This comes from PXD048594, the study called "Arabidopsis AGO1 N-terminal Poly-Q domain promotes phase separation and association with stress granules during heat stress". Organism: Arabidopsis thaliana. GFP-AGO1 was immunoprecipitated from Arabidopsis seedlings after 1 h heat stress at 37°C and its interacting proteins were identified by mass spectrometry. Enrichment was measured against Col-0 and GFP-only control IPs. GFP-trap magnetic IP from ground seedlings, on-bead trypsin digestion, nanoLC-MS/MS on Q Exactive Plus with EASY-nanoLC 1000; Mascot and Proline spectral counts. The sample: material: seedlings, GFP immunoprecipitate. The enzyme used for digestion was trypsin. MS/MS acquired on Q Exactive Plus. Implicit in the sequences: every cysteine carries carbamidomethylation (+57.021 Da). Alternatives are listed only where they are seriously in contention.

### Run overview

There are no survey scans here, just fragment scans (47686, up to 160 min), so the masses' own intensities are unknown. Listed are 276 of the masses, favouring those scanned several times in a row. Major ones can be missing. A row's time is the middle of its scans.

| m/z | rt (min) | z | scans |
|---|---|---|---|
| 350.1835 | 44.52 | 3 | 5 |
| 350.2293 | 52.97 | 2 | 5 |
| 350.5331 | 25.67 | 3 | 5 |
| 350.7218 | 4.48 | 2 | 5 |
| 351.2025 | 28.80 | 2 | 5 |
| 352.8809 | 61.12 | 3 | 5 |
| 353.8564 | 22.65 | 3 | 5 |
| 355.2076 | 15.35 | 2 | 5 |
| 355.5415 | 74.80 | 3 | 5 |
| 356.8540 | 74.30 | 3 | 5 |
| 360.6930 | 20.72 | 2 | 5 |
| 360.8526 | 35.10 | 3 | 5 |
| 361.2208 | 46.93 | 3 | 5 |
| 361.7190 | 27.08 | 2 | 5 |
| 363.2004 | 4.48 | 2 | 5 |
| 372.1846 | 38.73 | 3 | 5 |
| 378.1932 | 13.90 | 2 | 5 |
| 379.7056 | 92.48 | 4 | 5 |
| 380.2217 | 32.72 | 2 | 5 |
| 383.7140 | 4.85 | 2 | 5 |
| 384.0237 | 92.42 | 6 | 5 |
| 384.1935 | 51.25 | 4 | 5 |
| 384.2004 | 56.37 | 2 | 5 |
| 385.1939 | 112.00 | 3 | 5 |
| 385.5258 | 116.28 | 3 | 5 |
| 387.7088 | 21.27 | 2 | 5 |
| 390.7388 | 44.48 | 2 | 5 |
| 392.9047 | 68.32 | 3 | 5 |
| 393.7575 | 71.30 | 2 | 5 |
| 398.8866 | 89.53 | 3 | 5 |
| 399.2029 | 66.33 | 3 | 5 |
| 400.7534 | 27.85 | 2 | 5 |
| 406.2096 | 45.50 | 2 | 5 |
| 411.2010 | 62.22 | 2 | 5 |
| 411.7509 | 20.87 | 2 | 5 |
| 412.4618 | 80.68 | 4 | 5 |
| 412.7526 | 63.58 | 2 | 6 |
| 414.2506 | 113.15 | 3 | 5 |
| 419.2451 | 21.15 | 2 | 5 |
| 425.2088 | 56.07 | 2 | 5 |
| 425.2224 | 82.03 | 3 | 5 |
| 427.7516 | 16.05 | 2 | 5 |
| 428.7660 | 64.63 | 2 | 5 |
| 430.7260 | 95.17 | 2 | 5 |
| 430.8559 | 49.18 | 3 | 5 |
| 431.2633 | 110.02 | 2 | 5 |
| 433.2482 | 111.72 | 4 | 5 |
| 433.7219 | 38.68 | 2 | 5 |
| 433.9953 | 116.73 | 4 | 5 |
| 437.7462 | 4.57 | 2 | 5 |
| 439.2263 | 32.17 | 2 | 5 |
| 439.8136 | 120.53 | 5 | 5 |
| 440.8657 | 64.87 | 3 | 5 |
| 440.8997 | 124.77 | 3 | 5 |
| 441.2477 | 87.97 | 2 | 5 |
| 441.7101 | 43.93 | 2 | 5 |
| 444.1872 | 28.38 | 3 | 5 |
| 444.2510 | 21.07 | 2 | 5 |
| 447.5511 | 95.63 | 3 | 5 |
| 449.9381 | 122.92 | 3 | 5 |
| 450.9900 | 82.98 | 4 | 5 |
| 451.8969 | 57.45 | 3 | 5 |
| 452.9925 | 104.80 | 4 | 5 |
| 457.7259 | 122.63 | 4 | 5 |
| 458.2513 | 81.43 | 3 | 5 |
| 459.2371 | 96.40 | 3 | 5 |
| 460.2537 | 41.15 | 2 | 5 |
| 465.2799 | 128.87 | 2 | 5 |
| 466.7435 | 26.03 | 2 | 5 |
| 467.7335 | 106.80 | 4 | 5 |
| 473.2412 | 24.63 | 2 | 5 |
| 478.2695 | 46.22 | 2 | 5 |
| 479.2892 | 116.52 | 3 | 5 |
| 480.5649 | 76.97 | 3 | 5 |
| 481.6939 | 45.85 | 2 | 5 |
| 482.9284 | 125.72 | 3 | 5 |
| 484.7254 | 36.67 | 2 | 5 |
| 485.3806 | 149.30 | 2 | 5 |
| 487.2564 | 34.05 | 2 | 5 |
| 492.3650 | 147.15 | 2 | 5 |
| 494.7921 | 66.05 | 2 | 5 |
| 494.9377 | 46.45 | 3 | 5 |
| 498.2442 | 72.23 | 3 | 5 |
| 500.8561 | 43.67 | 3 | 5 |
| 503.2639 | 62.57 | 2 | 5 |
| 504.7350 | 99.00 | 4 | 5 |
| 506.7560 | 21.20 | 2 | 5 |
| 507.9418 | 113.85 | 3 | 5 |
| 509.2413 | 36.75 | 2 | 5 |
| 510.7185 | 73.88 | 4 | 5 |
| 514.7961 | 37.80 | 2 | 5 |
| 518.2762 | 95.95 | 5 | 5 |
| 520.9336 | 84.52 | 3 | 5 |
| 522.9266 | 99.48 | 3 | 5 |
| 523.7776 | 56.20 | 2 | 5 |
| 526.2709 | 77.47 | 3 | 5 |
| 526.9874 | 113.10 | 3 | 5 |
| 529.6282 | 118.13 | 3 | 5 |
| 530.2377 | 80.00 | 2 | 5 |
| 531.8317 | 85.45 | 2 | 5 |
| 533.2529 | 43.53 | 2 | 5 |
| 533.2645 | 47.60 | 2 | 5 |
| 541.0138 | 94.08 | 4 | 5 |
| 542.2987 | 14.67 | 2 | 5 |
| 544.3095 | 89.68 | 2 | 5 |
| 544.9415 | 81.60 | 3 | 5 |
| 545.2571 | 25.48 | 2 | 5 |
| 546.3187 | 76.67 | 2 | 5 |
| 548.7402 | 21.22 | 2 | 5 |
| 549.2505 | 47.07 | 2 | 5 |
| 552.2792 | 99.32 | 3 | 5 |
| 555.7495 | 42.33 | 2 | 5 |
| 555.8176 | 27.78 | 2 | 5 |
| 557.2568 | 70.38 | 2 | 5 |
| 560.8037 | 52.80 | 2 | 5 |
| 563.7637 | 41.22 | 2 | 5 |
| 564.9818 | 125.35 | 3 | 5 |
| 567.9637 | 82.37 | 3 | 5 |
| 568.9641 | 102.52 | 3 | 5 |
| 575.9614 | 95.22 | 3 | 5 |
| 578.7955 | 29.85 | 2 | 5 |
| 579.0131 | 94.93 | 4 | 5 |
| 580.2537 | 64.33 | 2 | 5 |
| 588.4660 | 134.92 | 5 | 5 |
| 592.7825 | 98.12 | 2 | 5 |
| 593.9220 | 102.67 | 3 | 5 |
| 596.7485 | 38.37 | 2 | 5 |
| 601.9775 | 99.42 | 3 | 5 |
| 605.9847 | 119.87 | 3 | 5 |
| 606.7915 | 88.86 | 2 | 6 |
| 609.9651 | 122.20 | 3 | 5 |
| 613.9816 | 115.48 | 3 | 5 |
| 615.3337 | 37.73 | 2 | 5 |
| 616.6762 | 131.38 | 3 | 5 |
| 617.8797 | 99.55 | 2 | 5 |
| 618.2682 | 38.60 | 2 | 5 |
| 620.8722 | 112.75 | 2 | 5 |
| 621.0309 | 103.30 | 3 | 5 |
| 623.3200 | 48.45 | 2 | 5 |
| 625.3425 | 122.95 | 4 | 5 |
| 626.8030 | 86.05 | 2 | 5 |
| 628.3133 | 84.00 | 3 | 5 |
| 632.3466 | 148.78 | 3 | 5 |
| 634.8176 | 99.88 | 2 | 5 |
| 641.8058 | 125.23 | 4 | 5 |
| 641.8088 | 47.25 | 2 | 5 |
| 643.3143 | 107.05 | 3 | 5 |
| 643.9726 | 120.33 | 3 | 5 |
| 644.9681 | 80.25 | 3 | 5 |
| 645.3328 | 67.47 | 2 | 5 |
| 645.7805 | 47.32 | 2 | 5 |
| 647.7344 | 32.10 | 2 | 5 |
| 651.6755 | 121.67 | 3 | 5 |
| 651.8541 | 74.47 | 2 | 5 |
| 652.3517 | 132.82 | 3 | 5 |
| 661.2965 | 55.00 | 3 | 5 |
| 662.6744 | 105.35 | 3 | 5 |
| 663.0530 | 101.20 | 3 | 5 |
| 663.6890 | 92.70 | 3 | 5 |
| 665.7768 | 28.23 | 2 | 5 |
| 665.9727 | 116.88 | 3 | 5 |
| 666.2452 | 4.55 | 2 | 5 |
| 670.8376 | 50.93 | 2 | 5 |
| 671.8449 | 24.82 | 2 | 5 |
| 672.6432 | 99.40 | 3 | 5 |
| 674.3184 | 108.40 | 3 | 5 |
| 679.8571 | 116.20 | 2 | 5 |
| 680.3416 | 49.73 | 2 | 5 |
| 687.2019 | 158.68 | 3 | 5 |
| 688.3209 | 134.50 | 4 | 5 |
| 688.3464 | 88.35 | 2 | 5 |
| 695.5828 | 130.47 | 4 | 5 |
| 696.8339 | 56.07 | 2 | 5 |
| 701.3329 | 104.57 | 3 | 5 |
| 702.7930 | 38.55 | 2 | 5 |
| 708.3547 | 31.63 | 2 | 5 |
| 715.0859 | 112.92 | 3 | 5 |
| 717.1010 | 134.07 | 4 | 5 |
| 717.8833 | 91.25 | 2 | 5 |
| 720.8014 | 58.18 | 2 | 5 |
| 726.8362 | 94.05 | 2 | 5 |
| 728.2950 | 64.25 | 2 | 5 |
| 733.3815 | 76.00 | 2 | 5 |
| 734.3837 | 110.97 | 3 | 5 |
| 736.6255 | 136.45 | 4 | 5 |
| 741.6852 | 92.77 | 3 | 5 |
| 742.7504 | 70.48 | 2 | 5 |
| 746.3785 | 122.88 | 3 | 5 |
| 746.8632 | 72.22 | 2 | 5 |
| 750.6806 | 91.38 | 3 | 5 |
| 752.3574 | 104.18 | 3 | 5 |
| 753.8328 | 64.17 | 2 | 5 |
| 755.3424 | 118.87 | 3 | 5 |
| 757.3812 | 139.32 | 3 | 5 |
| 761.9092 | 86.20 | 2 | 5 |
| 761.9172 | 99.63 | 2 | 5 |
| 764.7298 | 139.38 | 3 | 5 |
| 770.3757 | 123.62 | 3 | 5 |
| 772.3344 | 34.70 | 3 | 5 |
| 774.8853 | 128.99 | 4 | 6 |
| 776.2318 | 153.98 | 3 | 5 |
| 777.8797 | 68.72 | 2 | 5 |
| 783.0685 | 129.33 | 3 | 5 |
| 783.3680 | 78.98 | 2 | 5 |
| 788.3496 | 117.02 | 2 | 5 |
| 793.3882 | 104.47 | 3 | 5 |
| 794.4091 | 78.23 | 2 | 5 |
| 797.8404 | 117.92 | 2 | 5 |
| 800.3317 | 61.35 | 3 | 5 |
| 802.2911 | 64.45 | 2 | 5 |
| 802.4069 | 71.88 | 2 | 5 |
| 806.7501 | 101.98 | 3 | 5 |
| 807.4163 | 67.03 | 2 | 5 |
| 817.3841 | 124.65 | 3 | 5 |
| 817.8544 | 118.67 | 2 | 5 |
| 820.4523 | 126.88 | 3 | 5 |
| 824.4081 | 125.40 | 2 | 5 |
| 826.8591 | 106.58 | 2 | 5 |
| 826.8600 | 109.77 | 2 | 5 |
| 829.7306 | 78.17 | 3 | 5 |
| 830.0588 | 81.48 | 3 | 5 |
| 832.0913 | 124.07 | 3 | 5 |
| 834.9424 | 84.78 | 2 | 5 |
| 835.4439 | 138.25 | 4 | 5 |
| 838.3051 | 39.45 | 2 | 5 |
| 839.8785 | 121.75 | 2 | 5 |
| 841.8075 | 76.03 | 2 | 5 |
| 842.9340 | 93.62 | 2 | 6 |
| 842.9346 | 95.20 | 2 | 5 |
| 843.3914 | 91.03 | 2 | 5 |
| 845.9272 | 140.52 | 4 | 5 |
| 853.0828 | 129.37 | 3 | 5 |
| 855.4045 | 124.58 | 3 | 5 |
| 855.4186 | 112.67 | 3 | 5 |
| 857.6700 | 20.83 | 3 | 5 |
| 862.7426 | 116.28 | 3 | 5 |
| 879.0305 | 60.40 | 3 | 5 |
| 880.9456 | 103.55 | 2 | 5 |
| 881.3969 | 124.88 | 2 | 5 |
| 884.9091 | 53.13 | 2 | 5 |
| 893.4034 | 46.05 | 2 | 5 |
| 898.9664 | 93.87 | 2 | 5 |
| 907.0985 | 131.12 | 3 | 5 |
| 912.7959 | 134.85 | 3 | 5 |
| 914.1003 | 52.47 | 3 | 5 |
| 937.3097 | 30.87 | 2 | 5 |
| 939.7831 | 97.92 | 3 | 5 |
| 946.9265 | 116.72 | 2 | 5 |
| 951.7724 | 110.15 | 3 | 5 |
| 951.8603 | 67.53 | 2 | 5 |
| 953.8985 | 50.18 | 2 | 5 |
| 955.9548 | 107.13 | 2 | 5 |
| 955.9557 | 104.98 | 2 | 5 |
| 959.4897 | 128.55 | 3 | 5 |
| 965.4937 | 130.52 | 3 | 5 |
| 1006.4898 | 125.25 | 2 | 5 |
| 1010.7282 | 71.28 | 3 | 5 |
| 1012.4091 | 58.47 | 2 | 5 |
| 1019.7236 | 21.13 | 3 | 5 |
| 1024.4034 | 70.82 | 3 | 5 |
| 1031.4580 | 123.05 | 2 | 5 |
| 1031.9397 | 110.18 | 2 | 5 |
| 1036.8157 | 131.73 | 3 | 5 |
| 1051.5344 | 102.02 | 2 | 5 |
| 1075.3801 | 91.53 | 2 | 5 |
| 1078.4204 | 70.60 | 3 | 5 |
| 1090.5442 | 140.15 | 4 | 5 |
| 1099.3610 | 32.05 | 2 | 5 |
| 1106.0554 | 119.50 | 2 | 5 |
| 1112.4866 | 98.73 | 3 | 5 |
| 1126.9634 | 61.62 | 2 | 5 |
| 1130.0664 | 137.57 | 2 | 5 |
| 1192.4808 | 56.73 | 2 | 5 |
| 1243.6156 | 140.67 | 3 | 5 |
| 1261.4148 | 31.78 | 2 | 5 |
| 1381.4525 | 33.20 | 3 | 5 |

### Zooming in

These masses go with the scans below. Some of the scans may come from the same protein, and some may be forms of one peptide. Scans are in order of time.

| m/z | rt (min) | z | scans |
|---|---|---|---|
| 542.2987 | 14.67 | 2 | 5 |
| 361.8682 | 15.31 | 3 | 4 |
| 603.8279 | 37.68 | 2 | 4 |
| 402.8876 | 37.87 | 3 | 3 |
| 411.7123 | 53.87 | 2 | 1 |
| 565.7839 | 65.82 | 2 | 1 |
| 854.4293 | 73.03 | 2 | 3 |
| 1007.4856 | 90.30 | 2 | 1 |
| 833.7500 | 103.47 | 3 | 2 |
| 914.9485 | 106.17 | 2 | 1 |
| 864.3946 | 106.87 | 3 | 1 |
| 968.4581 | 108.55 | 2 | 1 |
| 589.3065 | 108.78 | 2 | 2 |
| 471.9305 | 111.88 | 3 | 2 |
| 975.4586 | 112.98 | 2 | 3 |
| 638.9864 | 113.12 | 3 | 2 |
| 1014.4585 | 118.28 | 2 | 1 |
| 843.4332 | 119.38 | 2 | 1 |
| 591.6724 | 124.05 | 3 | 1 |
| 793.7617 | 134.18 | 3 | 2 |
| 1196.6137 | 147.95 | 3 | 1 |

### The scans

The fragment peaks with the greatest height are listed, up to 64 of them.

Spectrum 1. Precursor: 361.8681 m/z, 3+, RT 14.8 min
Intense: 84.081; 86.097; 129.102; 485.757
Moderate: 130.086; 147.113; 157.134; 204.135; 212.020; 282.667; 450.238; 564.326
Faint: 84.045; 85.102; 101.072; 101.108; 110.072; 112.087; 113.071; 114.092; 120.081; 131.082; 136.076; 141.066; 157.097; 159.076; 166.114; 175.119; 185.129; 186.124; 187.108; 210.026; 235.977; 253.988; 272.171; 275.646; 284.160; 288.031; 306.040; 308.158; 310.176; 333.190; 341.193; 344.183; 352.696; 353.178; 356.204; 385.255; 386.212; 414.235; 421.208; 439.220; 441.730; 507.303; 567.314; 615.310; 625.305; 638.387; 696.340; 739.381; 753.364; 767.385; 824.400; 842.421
Peak annotations: {"y(1) +K": 147.113, "y(2) +G": 204.135, "y(6)": 615.310, "y(6)++": 308.158, "y(7)++ +R": 386.212, "y(8)++ +Q": 450.238, "y(9)++ +A": 485.757, "b(2) +LA": 185.129, "y(1)-H2O": 129.102, "y(1)-NH3": 130.086, "y(2)-H2O": 186.124, "y(2)-NH3": 187.108, "y(8)-NH3++": 441.730, "a(2)": 157.134, "AQR internal": 356.204, "E-H2O immonium": 84.045, "K-NH3 immonium": 84.081, "L/I immonium": 86.097, "Q immonium": 101.072, "K immonium": 101.108, "R-NH3 immonium": 112.087}
Rank 1: LAQRPENAGK
Match probability: 99%
Competing matches: n/a

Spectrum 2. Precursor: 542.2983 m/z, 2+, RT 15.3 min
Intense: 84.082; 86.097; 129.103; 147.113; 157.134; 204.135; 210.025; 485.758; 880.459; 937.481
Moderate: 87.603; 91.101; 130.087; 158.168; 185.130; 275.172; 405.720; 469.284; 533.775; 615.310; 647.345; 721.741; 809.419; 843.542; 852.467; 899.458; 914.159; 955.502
Same neutral mass as scan 1, at another charge. Recurring here: scan 1's b(2), y(1), y(2), y(6) and y(9)++.
Peak annotations: {"y(1) +K": 147.113, "y(2) +G": 204.135, "y(3) +A": 275.172, "y(6) +PEN": 615.310, "y(8) +QR": 899.458, "y(9)++ +A": 485.758, "b(2) +LA": 185.130, "b(4) +QR": 469.284, "b(7) +PEN": 809.419, "b(8) +A": 880.459, "b(9) +G": 937.481, "y(1)-H2O": 129.103, "y(1)-NH3": 130.087, "a(2)": 157.134, "a(8)": 852.467, "prec-NH3++": 533.775, "K-NH3 immonium": 84.082, "L/I immonium": 86.097}
Rank 1: LAQRPENAGK
Match probability: 99%
Competing matches: n/a

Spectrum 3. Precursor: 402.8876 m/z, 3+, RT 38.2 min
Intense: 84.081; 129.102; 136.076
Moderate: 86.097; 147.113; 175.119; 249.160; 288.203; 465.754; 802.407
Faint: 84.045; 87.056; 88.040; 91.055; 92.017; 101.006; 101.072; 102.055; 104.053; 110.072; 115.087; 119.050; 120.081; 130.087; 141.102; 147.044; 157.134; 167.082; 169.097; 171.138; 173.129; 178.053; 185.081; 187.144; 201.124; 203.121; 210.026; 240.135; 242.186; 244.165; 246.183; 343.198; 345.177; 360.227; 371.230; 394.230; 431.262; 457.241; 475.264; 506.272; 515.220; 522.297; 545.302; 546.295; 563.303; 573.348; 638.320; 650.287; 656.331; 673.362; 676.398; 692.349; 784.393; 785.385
Peak annotations: {"y(1) +K": 147.113, "y(2) +V": 246.183, "y(3) +N": 360.227, "y(4) +A": 431.262, "y(5) +N": 545.302, "y(6) +Q": 673.362, "y(7) +E": 802.407, "y(8)++ +K": 465.754, "y(9)++ +L": 522.297, "y(1)-H2O": 129.102, "y(1)-NH3": 130.087, "y(3)-NH3": 343.198, "y(6)-NH3": 656.331, "y(7)-H2O": 784.393, "y(7)-NH3": 785.385, "y(8)-NH3++": 457.241, "a(2)": 249.160, "LK internal": 242.186, "LKE internal": 371.230, "E-H2O immonium": 84.045, "K-NH3 immonium": 84.081, "L/I immonium": 86.097, "N immonium": 87.056, "Q immonium": 101.072, "E immonium": 102.055, "Y immonium": 136.076}
Rank 1: YLKEQNANVK
Match probability: 99%
Competing matches: n/a

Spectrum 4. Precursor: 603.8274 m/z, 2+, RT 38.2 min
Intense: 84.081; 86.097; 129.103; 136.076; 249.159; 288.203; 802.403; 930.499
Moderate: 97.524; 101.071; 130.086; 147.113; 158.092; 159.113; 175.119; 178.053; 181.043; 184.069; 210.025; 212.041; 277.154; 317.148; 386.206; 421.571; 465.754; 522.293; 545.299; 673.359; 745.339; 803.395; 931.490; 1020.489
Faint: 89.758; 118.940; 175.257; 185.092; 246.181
Same neutral mass as scan 3, in a different charge state and at about the same time. Recurring here: that scan's y(1), y(2), y(5), y(6), y(7), y(8)++ and y(9)++.
Peak annotations: {"y(1) +K": 147.113, "y(2) +V": 246.181, "y(5) +NAN": 545.299, "y(6) +Q": 673.359, "y(7) +E": 802.403, "y(8) +K": 930.499, "y(8)++": 465.754, "y(9)++ +L": 522.293, "b(2) +YL": 277.154, "y(1)-H2O": 129.103, "y(1)-NH3": 130.086, "a(2)": 249.159, "K-NH3 immonium": 84.081, "L/I immonium": 86.097, "Q immonium": 101.071, "Y immonium": 136.076}
Rank 1: YLKEQNANVK
Match probability: 99%
Competing matches: n/a

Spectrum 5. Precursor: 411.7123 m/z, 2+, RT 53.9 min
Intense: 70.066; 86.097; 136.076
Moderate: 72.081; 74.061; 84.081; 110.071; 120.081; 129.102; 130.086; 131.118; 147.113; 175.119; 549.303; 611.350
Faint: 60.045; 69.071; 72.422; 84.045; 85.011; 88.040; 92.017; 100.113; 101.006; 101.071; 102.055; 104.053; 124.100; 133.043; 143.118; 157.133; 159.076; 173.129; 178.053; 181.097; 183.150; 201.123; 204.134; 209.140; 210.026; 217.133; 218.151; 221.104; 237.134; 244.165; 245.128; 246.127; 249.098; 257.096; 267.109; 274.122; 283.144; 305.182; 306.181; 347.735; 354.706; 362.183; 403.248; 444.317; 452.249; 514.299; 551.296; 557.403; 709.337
Peak annotations: {"y(1) +K": 147.113, "y(2) +G": 204.134, "y(3) +T": 305.182, "y(4) +F": 452.249, "y(5) +P": 549.303, "y(6) +C": 709.337, "b(2) +IC": 274.122, "y(1)-H2O": 129.102, "y(1)-NH3": 130.086, "a(2)": 246.127, "P immonium": 70.066, "T immonium": 74.061, "K-NH3 immonium": 84.081, "L/I immonium": 86.097, "F immonium": 120.081, "C(cam) immonium": 133.043}
Rank 1: ICPFTGK
Match probability: 99%
Competing matches: n/a

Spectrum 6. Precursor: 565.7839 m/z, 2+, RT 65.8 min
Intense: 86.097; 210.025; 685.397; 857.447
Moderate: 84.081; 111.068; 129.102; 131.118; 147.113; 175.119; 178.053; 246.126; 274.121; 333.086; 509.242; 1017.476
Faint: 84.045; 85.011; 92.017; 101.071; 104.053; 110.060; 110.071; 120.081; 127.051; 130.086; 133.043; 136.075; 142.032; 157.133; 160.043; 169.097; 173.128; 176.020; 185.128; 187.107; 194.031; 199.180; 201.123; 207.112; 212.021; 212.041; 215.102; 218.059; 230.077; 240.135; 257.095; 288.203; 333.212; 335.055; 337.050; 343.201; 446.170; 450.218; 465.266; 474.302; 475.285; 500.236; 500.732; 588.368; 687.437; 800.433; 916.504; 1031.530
Peak annotations: {"y(1) +R": 175.119, "y(2) +L": 288.203, "y(4) +SV": 474.302, "y(6) +PN": 685.397, "y(6)++": 343.201, "y(8) +GD": 857.447, "y(9) +C": 1017.476, "y(9)++": 509.242, "b(2) +IC": 274.121, "b(4) +GD": 446.170, "y(9)-H2O++": 500.236, "y(9)-NH3++": 500.732, "a(2)": 246.126, "SV-H2O internal": 169.097, "SV internal": 187.107, "CG internal": 218.059, "CGD internal": 333.086, "L/I immonium": 86.097, "C(cam) immonium": 133.043}
Rank 1: ICGDPNSVLR
Match probability: 99%
Competing matches: n/a

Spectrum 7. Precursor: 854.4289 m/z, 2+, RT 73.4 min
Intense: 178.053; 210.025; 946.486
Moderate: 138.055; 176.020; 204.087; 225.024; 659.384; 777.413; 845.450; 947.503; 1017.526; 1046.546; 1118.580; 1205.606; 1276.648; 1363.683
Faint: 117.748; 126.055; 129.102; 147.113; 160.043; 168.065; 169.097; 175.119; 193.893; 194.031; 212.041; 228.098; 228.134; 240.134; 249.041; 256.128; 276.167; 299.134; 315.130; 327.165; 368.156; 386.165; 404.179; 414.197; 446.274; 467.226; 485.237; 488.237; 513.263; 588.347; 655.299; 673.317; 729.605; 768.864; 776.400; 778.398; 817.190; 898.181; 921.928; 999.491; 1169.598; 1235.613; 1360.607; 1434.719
Peak annotations: {"y(1) +R": 175.119, "y(2) +T": 276.167, "y(4) +AV": 446.274, "y(6) +AA": 588.347, "y(7) +A": 659.384, "y(9) +GE": 845.450, "y(11) +AT": 1017.526, "y(12) +T": 1118.580, "y(13) +S": 1205.606, "y(14) +A": 1276.648, "y(15) +S": 1363.683, "y(16) +A": 1434.719, "b(2)-H2O": 169.097, "b(3)-H2O": 256.128, "b(4)-H2O": 327.165, "b(5)-H2O": 414.197, "b(6)-H2O": 485.237, "b(8)-H2O": 673.317}
Rank 1: VSSASASTATGEAAAAVTR
Match probability: 99%
Competing matches: n/a

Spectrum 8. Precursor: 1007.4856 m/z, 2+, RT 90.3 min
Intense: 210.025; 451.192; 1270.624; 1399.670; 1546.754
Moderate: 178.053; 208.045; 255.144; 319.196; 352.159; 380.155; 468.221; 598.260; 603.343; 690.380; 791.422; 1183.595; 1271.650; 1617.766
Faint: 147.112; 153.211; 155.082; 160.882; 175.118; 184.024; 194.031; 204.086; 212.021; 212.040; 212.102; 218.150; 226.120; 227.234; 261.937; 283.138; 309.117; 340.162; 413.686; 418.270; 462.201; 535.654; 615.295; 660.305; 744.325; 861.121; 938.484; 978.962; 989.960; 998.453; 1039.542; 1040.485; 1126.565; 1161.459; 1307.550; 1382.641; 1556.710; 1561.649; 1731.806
Peak annotations: {"y(1) +K": 147.112, "y(2) +A": 218.150, "y(3) +T": 319.196, "y(4) +V": 418.270, "y(6) +GQ": 603.343, "y(7) +S": 690.380, "y(8) +T": 791.422, "y(9) +F": 938.484, "y(10) +T": 1039.542, "y(11) +S": 1126.565, "y(12) +G": 1183.595, "y(13) +S": 1270.624, "y(14) +E": 1399.670, "y(15) +F": 1546.754, "y(16) +A": 1617.766, "y(17) +N": 1731.806, "y(20)++ +PGA": 978.962, "b(2) +GP": 155.082, "b(3) +G": 212.102, "b(4) +A": 283.138, "b(6) +NA": 468.221, "b(7) +F": 615.295, "b(8) +E": 744.325, "y(14)-NH3": 1382.641, "b(5)-NH3": 380.155, "b(6)-NH3": 451.192, "b(7)-NH3": 598.260, "b(14)-NH3": 1307.550, "a(4)": 255.144, "PGA internal": 226.120, "PGAN internal": 340.162}
Rank 1: GPGANAFESGSTFTSGQVTAK
Match probability: 90%
Competing matches: n/a

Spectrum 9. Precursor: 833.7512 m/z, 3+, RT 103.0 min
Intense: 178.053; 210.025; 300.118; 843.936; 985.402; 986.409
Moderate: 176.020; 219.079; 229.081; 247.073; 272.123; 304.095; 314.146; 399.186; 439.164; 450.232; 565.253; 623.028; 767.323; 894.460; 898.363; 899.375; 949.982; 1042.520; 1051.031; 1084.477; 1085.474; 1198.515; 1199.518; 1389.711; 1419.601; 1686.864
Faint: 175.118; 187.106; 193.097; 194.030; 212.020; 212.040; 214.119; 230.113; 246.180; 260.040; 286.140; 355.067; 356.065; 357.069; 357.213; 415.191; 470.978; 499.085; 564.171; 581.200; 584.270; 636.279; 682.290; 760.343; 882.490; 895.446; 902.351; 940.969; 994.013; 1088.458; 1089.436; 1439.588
Peak annotations: {"y(2) +VK": 246.180, "y(11)": 1389.711, "y(14) +PSL": 1686.864, "y(14)++": 843.936, "y(15)++ +T": 894.460, "y(17)++ +AQ": 994.013, "y(18)++ +N": 1051.031, "b(2) +[+42.0106]-AD": 229.081, "b(3) +A": 300.118, "b(4) +V": 399.186, "b(6) +NA": 584.270, "y(3)-H2O": 357.213, "y(16)-NH3++": 949.982, "y(18)-NH3++": 1042.520, "a(3)": 272.123, "DAV internal": 286.140, "NAQ internal": 314.146, "NAQT internal": 415.191}
Rank 1: [+42.0106]-ADAVNAQTPSLSEQYHLEKEVK
Match probability: 90%
Competing matches: n/a
Probably mixed in: DMGYNVSMMADSTSR, charge 2, m/z 832.84; its peaks: y(1) 175.118, b(2) 247.073, b(3) 304.095, y(4) 450.232, y(5) 565.253, b(5) 581.200, y(9) 985.402, y(10) 1084.477, y(11) 1198.515

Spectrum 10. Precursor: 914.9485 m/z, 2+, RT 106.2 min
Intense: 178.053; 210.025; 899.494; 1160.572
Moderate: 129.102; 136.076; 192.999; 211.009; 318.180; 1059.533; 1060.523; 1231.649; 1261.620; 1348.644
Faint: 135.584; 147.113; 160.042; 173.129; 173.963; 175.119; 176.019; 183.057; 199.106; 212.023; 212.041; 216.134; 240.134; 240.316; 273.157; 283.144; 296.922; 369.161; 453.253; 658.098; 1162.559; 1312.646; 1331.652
Peak annotations: {"y(1) +R": 175.119, "y(8)": 899.494, "y(9) +C": 1059.533, "y(10) +T": 1160.572, "y(11) +T": 1261.620, "y(12) +S": 1348.644, "b(3) +IGF": 318.180, "Y immonium": 136.076}
Rank 1: IGFYSTTCPNAETIVR
Match probability: 90%
Competing matches: n/a

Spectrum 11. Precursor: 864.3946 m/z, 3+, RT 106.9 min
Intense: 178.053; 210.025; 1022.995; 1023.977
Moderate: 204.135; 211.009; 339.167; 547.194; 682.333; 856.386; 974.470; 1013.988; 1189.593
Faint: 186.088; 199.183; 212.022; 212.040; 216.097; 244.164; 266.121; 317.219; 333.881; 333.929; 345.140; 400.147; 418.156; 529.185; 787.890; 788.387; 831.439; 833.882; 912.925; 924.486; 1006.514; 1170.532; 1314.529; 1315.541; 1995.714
Peak annotations: {"y(2) +GK": 204.135, "y(3) +L": 317.219, "y(11)": 1189.593, "y(16)++": 787.890, "y(19)++ +PEF": 974.470, "y(20)++ +P": 1022.995, "b(5)": 418.156, "b(6) +E": 547.194, "y(20)-H2O++": 1013.988, "b(5)-H2O": 400.147, "b(6)-H2O": 529.185, "TGG internal": 216.097, "TGGE internal": 345.140, "y(16)++ iso1": 788.387}
Rank 1: SDTGGEPPEFGAAADGDADRNMILGK
Match probability: 90%
Competing matches: n/a

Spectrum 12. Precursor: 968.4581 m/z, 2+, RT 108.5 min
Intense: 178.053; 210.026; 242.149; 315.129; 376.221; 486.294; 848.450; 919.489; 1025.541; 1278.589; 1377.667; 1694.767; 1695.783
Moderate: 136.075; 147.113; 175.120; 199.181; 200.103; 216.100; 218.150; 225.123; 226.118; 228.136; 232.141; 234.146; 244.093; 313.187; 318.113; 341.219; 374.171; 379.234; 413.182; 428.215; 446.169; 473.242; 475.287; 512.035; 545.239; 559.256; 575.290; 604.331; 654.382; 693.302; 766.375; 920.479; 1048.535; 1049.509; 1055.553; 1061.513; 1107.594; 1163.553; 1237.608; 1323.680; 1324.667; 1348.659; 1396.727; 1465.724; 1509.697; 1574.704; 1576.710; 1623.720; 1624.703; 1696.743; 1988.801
Peak annotations: {"y(1) +K": 147.113, "y(2) +A": 218.150, "y(4) +SA": 376.221, "y(5) +V": 475.287, "y(6) +E": 604.331, "y(8) +PF": 848.450, "y(9) +A": 919.489, "y(10) +E": 1048.535, "y(11) +D": 1163.553, "y(12) +D": 1278.589, "y(13) +V": 1377.667, "y(15) +DM": 1623.720, "y(16) +A": 1694.767, "b(2) +IQ": 242.149, "b(3) +A": 313.187, "b(4) +D": 428.215, "b(5) +M": 559.256, "b(2)-NH3": 225.123, "QAD internal": 315.129, "ADM internal": 318.113, "PFE internal": 374.171, "QADM internal": 446.169, "PFEV internal": 473.242, "y(16) iso1": 1695.783}
Rank 1: IQADMVDDEAPFEVSAAK
Match probability: 99%
Competing matches: n/a

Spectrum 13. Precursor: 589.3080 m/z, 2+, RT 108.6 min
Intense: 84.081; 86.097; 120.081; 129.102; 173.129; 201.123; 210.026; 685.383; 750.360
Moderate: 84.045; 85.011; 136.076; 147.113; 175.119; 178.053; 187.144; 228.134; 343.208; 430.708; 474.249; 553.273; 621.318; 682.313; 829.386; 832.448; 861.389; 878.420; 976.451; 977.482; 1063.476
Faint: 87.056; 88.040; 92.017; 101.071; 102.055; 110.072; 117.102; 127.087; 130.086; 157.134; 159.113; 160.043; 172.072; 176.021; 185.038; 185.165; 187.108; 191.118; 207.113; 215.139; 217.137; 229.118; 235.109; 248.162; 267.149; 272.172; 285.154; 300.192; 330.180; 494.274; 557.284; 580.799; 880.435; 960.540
Peak annotations: {"y(1) +R": 175.119, "y(2) +P": 272.172, "y(3) +A": 343.208, "y(4) +M": 474.249, "y(5) +F": 621.318, "y(6) +E": 750.360, "y(7) +Q": 878.420, "y(8) +V": 977.482, "b(2) +SI": 201.123, "b(3) +V": 300.192, "y(7)-NH3": 861.389, "y(7)-H2O++": 430.708, "a(2)": 173.129, "VQ internal": 228.134, "E-H2O immonium": 84.045, "L/I immonium": 86.097, "Q immonium": 101.071, "E immonium": 102.055, "F immonium": 120.081}
Rank 1: SIVQEFMAPR
Match probability: 99%
Competing matches: n/a

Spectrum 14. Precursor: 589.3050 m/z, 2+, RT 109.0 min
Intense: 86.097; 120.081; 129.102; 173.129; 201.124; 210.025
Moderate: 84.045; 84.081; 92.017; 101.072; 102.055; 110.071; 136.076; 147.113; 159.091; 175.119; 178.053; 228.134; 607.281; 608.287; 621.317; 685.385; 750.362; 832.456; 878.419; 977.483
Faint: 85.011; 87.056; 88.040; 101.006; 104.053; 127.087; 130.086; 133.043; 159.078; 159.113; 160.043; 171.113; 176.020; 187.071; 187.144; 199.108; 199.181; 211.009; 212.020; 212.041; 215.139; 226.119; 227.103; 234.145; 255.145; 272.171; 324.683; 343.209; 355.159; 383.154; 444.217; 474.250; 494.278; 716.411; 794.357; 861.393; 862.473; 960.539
The same precursor as scan 13 and at about the same time. Shared peaks include scan 13's y(1), y(2), y(3), y(4), y(5), y(6), y(7) and y(8).
Peak annotations: {"y(1) +R": 175.119, "y(2) +P": 272.171, "y(3) +A": 343.209, "y(4) +M": 474.250, "y(5) +F": 621.317, "y(6) +E": 750.362, "y(7) +Q": 878.419, "y(8) +V": 977.483, "b(2) +SI": 201.124, "y(2)-NH3": 255.145, "y(7)-NH3": 861.393, "a(2)": 173.129, "E-H2O immonium": 84.045, "L/I immonium": 86.097, "Q immonium": 101.072, "E immonium": 102.055, "M immonium": 104.053, "F immonium": 120.081}
Rank 1: SIVQEFMAPR
Match probability: 99%
Competing matches: n/a

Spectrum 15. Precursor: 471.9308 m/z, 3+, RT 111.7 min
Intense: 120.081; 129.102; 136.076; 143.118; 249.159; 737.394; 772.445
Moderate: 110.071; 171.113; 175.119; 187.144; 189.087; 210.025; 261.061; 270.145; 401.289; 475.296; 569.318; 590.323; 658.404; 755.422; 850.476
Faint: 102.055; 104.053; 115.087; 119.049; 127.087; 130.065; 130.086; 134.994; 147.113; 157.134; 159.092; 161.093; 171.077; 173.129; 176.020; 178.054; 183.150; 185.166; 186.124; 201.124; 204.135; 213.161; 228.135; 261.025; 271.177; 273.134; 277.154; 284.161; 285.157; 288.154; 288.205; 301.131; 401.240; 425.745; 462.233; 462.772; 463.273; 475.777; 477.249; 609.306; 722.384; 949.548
Peak annotations: {"y(1) +K": 147.113, "y(4) +ATR": 475.296, "y(5) +D": 590.323, "y(6) +F": 737.394, "y(7) +L": 850.476, "y(7)++": 425.745, "y(8) +V": 949.548, "y(10)++ +ST": 569.318, "b(2) +YL": 277.154, "y(1)-H2O": 129.102, "y(1)-NH3": 130.086, "a(2)": 249.159, "STV-H2O internal": 270.145, "STV internal": 288.154, "LSTV internal": 401.240, "F immonium": 120.081, "Y immonium": 136.076}
Rank 1: YLSTVLFDATRK
Match probability: 99%
Competing matches: n/a

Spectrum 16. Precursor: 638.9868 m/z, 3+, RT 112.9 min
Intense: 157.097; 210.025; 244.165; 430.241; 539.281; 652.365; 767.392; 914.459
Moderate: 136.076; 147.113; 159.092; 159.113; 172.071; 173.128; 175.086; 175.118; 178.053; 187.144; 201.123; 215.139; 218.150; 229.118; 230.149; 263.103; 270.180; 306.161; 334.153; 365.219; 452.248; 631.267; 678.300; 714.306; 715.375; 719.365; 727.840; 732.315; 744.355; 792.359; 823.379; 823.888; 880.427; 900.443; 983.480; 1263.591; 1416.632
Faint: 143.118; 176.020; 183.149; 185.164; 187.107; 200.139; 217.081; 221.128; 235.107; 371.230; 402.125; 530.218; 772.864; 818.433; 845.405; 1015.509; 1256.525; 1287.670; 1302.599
Peak annotations: {"y(1) +K": 147.113, "y(2) +A": 218.150, "y(3) +F": 365.219, "y(4) +S": 452.248, "y(5) +S": 539.281, "y(6) +I": 652.365, "y(7) +D": 767.392, "y(8) +F": 914.459, "y(9) +T": 1015.509, "y(13)": 1416.632, "y(14)++ +K": 772.864, "y(15)++ +T": 823.379, "b(2) +GV": 157.097, "b(3) +I": 270.180, "b(4) +T": 371.230, "b(9)": 900.443, "b(12) +TFD": 1263.591, "y(2)-H2O": 200.139, "y(2)-NH3": 201.123, "b(10)-H2O": 983.480, "GN internal": 172.071, "IT-CO internal": 187.144, "IT internal": 215.139, "DT internal": 217.081, "DI internal": 229.118, "TK internal": 230.149, "SF internal": 235.107, "FD internal": 263.103, "N[+0.9840]GND internal": 402.125, "y(15)++ iso1": 823.888}
Rank 1: GVITKN[+0.9840]GNDTFDISSFAK
Match probability: 70%
Competing matches: GVITKNGN[+0.9840]DTFDISSFAK [25%]
Positional isomers that this scan does not fully resolve.

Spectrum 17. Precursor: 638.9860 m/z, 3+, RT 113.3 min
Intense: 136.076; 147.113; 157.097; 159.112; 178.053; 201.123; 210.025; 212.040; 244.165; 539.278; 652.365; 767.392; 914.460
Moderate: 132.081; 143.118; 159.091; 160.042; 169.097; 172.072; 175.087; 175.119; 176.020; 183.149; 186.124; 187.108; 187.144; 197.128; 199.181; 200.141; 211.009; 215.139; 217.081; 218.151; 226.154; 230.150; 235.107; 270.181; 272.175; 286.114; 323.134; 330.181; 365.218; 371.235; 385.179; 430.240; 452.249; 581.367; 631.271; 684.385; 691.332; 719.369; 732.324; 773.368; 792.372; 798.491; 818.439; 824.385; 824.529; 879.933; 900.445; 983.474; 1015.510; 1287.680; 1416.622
Peak annotations: {"y(1) +K": 147.113, "y(2) +A": 218.151, "y(3) +F": 365.218, "y(4) +S": 452.249, "y(5) +S": 539.278, "y(6) +I": 652.365, "y(7) +D": 767.392, "y(8) +F": 914.460, "y(9) +T": 1015.510, "y(13)": 1416.622, "y(16)++ +ITK": 879.933, "b(2) +GV": 157.097, "b(3) +I": 270.181, "b(9)": 900.445, "y(2)-H2O": 200.141, "y(2)-NH3": 201.123, "b(10)-H2O": 983.474}
Rank 1: GVITKN[+0.9840]GNDTFDISSFAK
Match probability: 85%
Competing matches: GVITKNGN[+0.9840]DTFDISSFAK [10%]
Positional isomers that this scan does not fully resolve.

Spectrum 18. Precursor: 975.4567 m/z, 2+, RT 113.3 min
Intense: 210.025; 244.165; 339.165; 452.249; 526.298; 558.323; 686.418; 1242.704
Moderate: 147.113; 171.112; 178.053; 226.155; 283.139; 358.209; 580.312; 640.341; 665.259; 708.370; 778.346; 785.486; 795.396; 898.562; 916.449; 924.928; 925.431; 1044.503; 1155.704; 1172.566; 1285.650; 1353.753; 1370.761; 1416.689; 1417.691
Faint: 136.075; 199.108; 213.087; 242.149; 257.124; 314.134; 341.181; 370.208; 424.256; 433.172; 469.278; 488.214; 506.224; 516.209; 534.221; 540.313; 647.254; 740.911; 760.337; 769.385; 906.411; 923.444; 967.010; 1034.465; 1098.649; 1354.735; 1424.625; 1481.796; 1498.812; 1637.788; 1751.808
Peak annotations: {"y(1) +K": 147.113, "y(2) +P": 244.165, "y(3) +N": 358.209, "y(5) +PA": 526.298, "y(6) +N": 640.341, "y(7) +E": 769.385, "y(8) +F": 916.449, "y(9) +Q": 1044.503, "y(10) +Q": 1172.566, "y(11) +L": 1285.650, "y(12) +M": 1416.689, "y(15) +N[+0.9840]GY": 1751.808, "y(16)++ +P": 924.928, "b(2) +TP": 199.108, "b(3) +N[+0.9840]": 314.134, "b(5) +GY": 534.221, "b(6) +M": 665.259, "b(7) +L": 778.346, "b(8) +Q": 906.411, "b(9) +Q": 1034.465, "b(12) +FEN": 1424.625, "y(2)-H2O": 226.155, "y(3)-NH3": 341.181, "b(5)-H2O": 516.209, "b(6)-H2O": 647.254, "b(7)-H2O": 760.337, "a(2)": 171.112, "a(5)": 506.224, "NPA internal": 283.139, "LQQ internal": 370.208, "PN[+0.9840]GY internal": 433.172, "FENP internal": 488.214, "Y immonium": 136.075, "y(16)++ iso1": 925.431, "y(12) iso1": 1417.691}
Rank 1: TPN[+0.9840]GYMLQQFENPANPK
Match probability: 99%
Competing matches: n/a

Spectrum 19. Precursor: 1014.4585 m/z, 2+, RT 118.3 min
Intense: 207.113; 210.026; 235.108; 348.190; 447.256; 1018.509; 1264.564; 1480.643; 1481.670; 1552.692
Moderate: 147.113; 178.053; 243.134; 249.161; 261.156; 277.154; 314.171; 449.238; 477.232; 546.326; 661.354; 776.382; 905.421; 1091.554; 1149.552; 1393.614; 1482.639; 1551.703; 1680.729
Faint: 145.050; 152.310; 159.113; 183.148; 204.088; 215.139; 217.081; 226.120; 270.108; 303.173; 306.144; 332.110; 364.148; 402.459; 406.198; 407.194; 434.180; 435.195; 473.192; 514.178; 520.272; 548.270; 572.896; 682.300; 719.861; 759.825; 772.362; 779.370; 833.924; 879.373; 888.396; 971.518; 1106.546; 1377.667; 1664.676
Peak annotations: {"y(1) +K": 147.113, "y(2) +N": 261.156, "y(4) +VS": 447.256, "y(5) +V": 546.326, "y(6) +D": 661.354, "y(7) +D": 776.382, "y(8) +E": 905.421, "y(9) +L": 1018.509, "y(10) +M": 1149.552, "y(11) +D": 1264.564, "y(12) +E": 1393.614, "y(13) +S": 1480.643, "y(14) +A": 1551.703, "b(2) +AY": 235.108, "b(3) +I": 348.190, "b(4) +E": 477.232, "b(5) +A": 548.270, "b(8) +SED": 879.373, "b(15)": 1680.729, "y(8)-NH3": 888.396, "a(2)": 207.113, "a(4)": 449.238, "IE-CO internal": 215.139, "SE internal": 217.081, "IE internal": 243.134, "YI-CO internal": 249.161, "YI internal": 277.154, "IEA internal": 314.171, "SED internal": 332.110, "YIE internal": 406.198}
Rank 1: AYIEASEDMLEDDVVSNK
Match probability: 99%
Competing matches: n/a

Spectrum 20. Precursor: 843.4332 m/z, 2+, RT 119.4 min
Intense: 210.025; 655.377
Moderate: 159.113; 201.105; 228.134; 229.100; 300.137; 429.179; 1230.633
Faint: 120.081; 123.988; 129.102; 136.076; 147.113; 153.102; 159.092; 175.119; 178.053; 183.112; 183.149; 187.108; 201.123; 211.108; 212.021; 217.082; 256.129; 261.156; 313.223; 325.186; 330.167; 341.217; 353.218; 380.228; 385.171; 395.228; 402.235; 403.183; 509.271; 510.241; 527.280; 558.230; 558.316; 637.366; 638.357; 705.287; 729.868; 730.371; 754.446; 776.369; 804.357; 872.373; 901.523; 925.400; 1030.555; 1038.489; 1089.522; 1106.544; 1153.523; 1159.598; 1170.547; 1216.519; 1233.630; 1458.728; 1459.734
Peak annotations: {"y(1) +K": 147.113, "y(2) +N": 261.156, "y(6)": 655.377, "y(7) +V": 754.446, "y(9) +EF": 1030.555, "y(10) +E": 1159.598, "y(11) +A": 1230.633, "y(13) +PM": 1458.728, "y(13)++": 729.868, "b(2) +LN": 228.134, "b(3) +P": 325.186, "y(1)-H2O": 129.102, "y(6)-H2O": 637.366, "y(6)-NH3": 638.357, "b(2)-NH3": 211.108, "b(5)-NH3": 510.241, "SL-H2O internal": 183.112, "PM-CO internal": 201.105, "SL internal": 201.123, "PM internal": 229.100, "PMA internal": 300.137, "PPSL internal": 395.228, "PMAE internal": 429.179, "PPSLN internal": 509.271, "PMAEEF internal": 705.287, "F immonium": 120.081, "y(13)++ iso1": 730.371, "y(13) iso1": 1459.734}
Rank 1: LNPMAEEFVPPSLNK
Match probability: 99%
Competing matches: n/a

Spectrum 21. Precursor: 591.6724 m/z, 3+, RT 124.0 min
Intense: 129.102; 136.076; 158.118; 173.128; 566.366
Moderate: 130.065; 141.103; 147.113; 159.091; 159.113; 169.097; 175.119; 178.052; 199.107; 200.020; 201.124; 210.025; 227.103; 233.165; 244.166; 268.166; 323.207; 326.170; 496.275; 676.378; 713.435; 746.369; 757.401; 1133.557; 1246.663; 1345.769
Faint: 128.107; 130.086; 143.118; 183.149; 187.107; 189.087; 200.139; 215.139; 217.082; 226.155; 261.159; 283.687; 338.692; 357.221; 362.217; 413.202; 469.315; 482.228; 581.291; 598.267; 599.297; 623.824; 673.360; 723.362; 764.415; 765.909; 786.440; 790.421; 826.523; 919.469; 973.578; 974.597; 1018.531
Peak annotations: {"y(1) +R": 175.119, "y(6)": 676.378, "y(6)++": 338.692, "y(9) +GGE": 919.469, "y(10) +V": 1018.531, "y(11) +D": 1133.557, "Y immonium": 136.076}
Rank 1: KRGVVVDVGGEPGYAIR isolated at M+1
Match probability: 70%
Competing matches: n/a

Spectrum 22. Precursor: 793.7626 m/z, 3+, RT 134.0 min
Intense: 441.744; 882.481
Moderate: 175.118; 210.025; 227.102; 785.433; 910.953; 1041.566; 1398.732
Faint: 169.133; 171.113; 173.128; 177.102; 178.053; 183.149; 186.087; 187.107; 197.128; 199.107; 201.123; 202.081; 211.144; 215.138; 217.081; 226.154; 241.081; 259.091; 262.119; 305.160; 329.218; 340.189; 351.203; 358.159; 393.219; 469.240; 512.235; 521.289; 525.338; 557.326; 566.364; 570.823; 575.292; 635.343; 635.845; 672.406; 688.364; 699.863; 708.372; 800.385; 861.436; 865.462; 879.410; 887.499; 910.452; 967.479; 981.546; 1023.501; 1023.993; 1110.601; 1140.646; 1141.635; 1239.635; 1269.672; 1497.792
Peak annotations: {"y(1) +R": 175.118, "y(4) +WVD": 575.292, "y(6) +PI": 785.433, "y(6)++": 393.219, "y(7) +P": 882.481, "y(7)++": 441.744, "y(8) +V": 981.546, "y(9) +E": 1110.601, "y(10) +E": 1239.635, "b(3) +KLS": 329.218, "b(5) +PV": 525.338, "b(6) +F": 672.406, "b(9) +TGG": 887.499, "b(11) +PG": 1041.566, "b(11)++": 521.289, "b(12) +V": 1140.646, "b(12)++": 570.823, "b(13) +E": 1269.672, "b(13)++": 635.343, "b(14) +E": 1398.732, "b(14)++": 699.863, "b(15) +V": 1497.792, "y(7)-NH3": 865.462, "PV-CO internal": 169.133, "LS-CO internal": 173.128, "PI-CO internal": 183.149, "PV internal": 197.128, "LS internal": 201.123, "PI internal": 211.144, "EE-H2O internal": 241.081, "EE internal": 259.091, "VEE internal": 358.159, "PGVEE internal": 512.235, "PPIWVD internal": 708.372, "b(13)++ iso1": 635.845}
Rank 1: KLSPVFTGGPGVEEVPPIWVDR
Match probability: 99%
Competing matches: n/a

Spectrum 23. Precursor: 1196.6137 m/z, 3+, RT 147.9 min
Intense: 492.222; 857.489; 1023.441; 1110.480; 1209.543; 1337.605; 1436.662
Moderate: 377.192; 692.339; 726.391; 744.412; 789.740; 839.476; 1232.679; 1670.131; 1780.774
Peak annotations: {"y(3) +MAR": 377.192, "y(4) +D": 492.222, "y(6) +SI": 692.339, "y(9) +SDE": 1023.441, "y(10) +S": 1110.480, "y(11) +V": 1209.543, "y(12) +Q": 1337.605, "y(13) +V": 1436.662, "b(8)": 744.412, "b(9) +I": 857.489, "b(8)-H2O": 726.391, "b(9)-H2O": 839.476}
Rank 1: IQGIGAGFIPSVLNVDLIDEVVQVSSDESIDMAR isolated at M+1
Match probability: 70%
Competing matches: IQGIGAGFIPSVLN[+0.9840]VDLIDEVVQVSSDESIDMAR [20%]
Either deamidation, or the instrument picked a heavier isotope.

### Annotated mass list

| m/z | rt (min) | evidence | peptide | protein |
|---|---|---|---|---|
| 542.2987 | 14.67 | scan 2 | LAQRPENAGK | OASA1 |
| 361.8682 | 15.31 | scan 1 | LAQRPENAGK | OASA1 |
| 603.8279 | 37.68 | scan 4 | YLKEQNANVK | OASA1 |
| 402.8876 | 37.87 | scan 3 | YLKEQNANVK | OASA1 |
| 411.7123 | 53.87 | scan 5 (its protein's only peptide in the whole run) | ICPFTGK | RPL28 (rests on one peptide) |
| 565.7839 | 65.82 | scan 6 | ICGDPNSVLR | CID11 (or a close relative) |
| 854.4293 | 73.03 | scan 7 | VSSASASTATGEAAAAVTR | At1g62080 |
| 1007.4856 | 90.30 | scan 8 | GPGANAFESGSTFTSGQVTAK | At1g62080 |
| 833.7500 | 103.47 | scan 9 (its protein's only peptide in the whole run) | [+42.0106]-ADAVNAQTPSLSEQYHLEKEVK | COX6B-1 (rests on one peptide) |
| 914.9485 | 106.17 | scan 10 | IGFYSTTCPNAETIVR | PER62 |
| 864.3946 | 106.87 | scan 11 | SDTGGEPPEFGAAADGDADRNMILGK | At1g23190 |
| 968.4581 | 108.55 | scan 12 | IQADMVDDEAPFEVSAAK | PMI1 |
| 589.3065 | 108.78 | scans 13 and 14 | SIVQEFMAPR | PER62 |
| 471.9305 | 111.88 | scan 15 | YLSTVLFDATRK | OASA1 |
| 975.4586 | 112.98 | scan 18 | TPN[+0.9840]GYMLQQFENPANPK | OASA1 (or a close relative) |
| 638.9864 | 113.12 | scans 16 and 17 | GVITKN[+0.9840]GNDTFDISSFAK (site uncertain) | At2g05830 |
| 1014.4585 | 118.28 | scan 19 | AYIEASEDMLEDDVVSNK | At2g05830 |
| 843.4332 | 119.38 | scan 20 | LNPMAEEFVPPSLNK | CID11 |
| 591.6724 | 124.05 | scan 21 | KRGVVVDVGGEPGYAIR isolated at M+1 (uncertain) | LACS9, if the peptide is right |
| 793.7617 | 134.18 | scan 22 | KLSPVFTGGPGVEEVPPIWVDR | TOC75-3 |
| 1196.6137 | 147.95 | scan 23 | IQGIGAGFIPSVLNVDLIDEVVQVSSDESIDMAR isolated at M+1 (uncertain) | OASA1 |

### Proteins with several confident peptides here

- Scans 1, 2, 3, 4, 15, 18 and 23: 5 peptides of Cysteine synthase 1 (OASA1, P47998). These scans cover residues 139-155, 192-201, 223-256, 280-289 and 302-313 of its 322 residues. 1 of the peptides could also come from a close relative.
- Scans 6 and 20: 2 peptides of Polyadenylate-binding protein-interacting protein 11 (CID11, Q9LPI5). These scans cover residues 93-107 and 204-213 of its 358 residues. 1 of the peptides could also come from a close relative.
- Scans 7 and 8: 2 peptides of UPF0540 protein At1g62080 (At1g62080, O04575). These scans cover residues 73-93 and 99-117 of its 150 residues.
- Scans 10, 13 and 14: 2 peptides of Peroxidase 62 (PER62, Q9FKA4). These scans cover residues 27-42 and 275-284 of its 319 residues.
- Scans 16, 17 and 19: 2 peptides of Methylthioribose-1-phosphate isomerase (At2g05830, Q9ZUG4). These scans cover residues 130-147 and 349-366 of its 374 residues.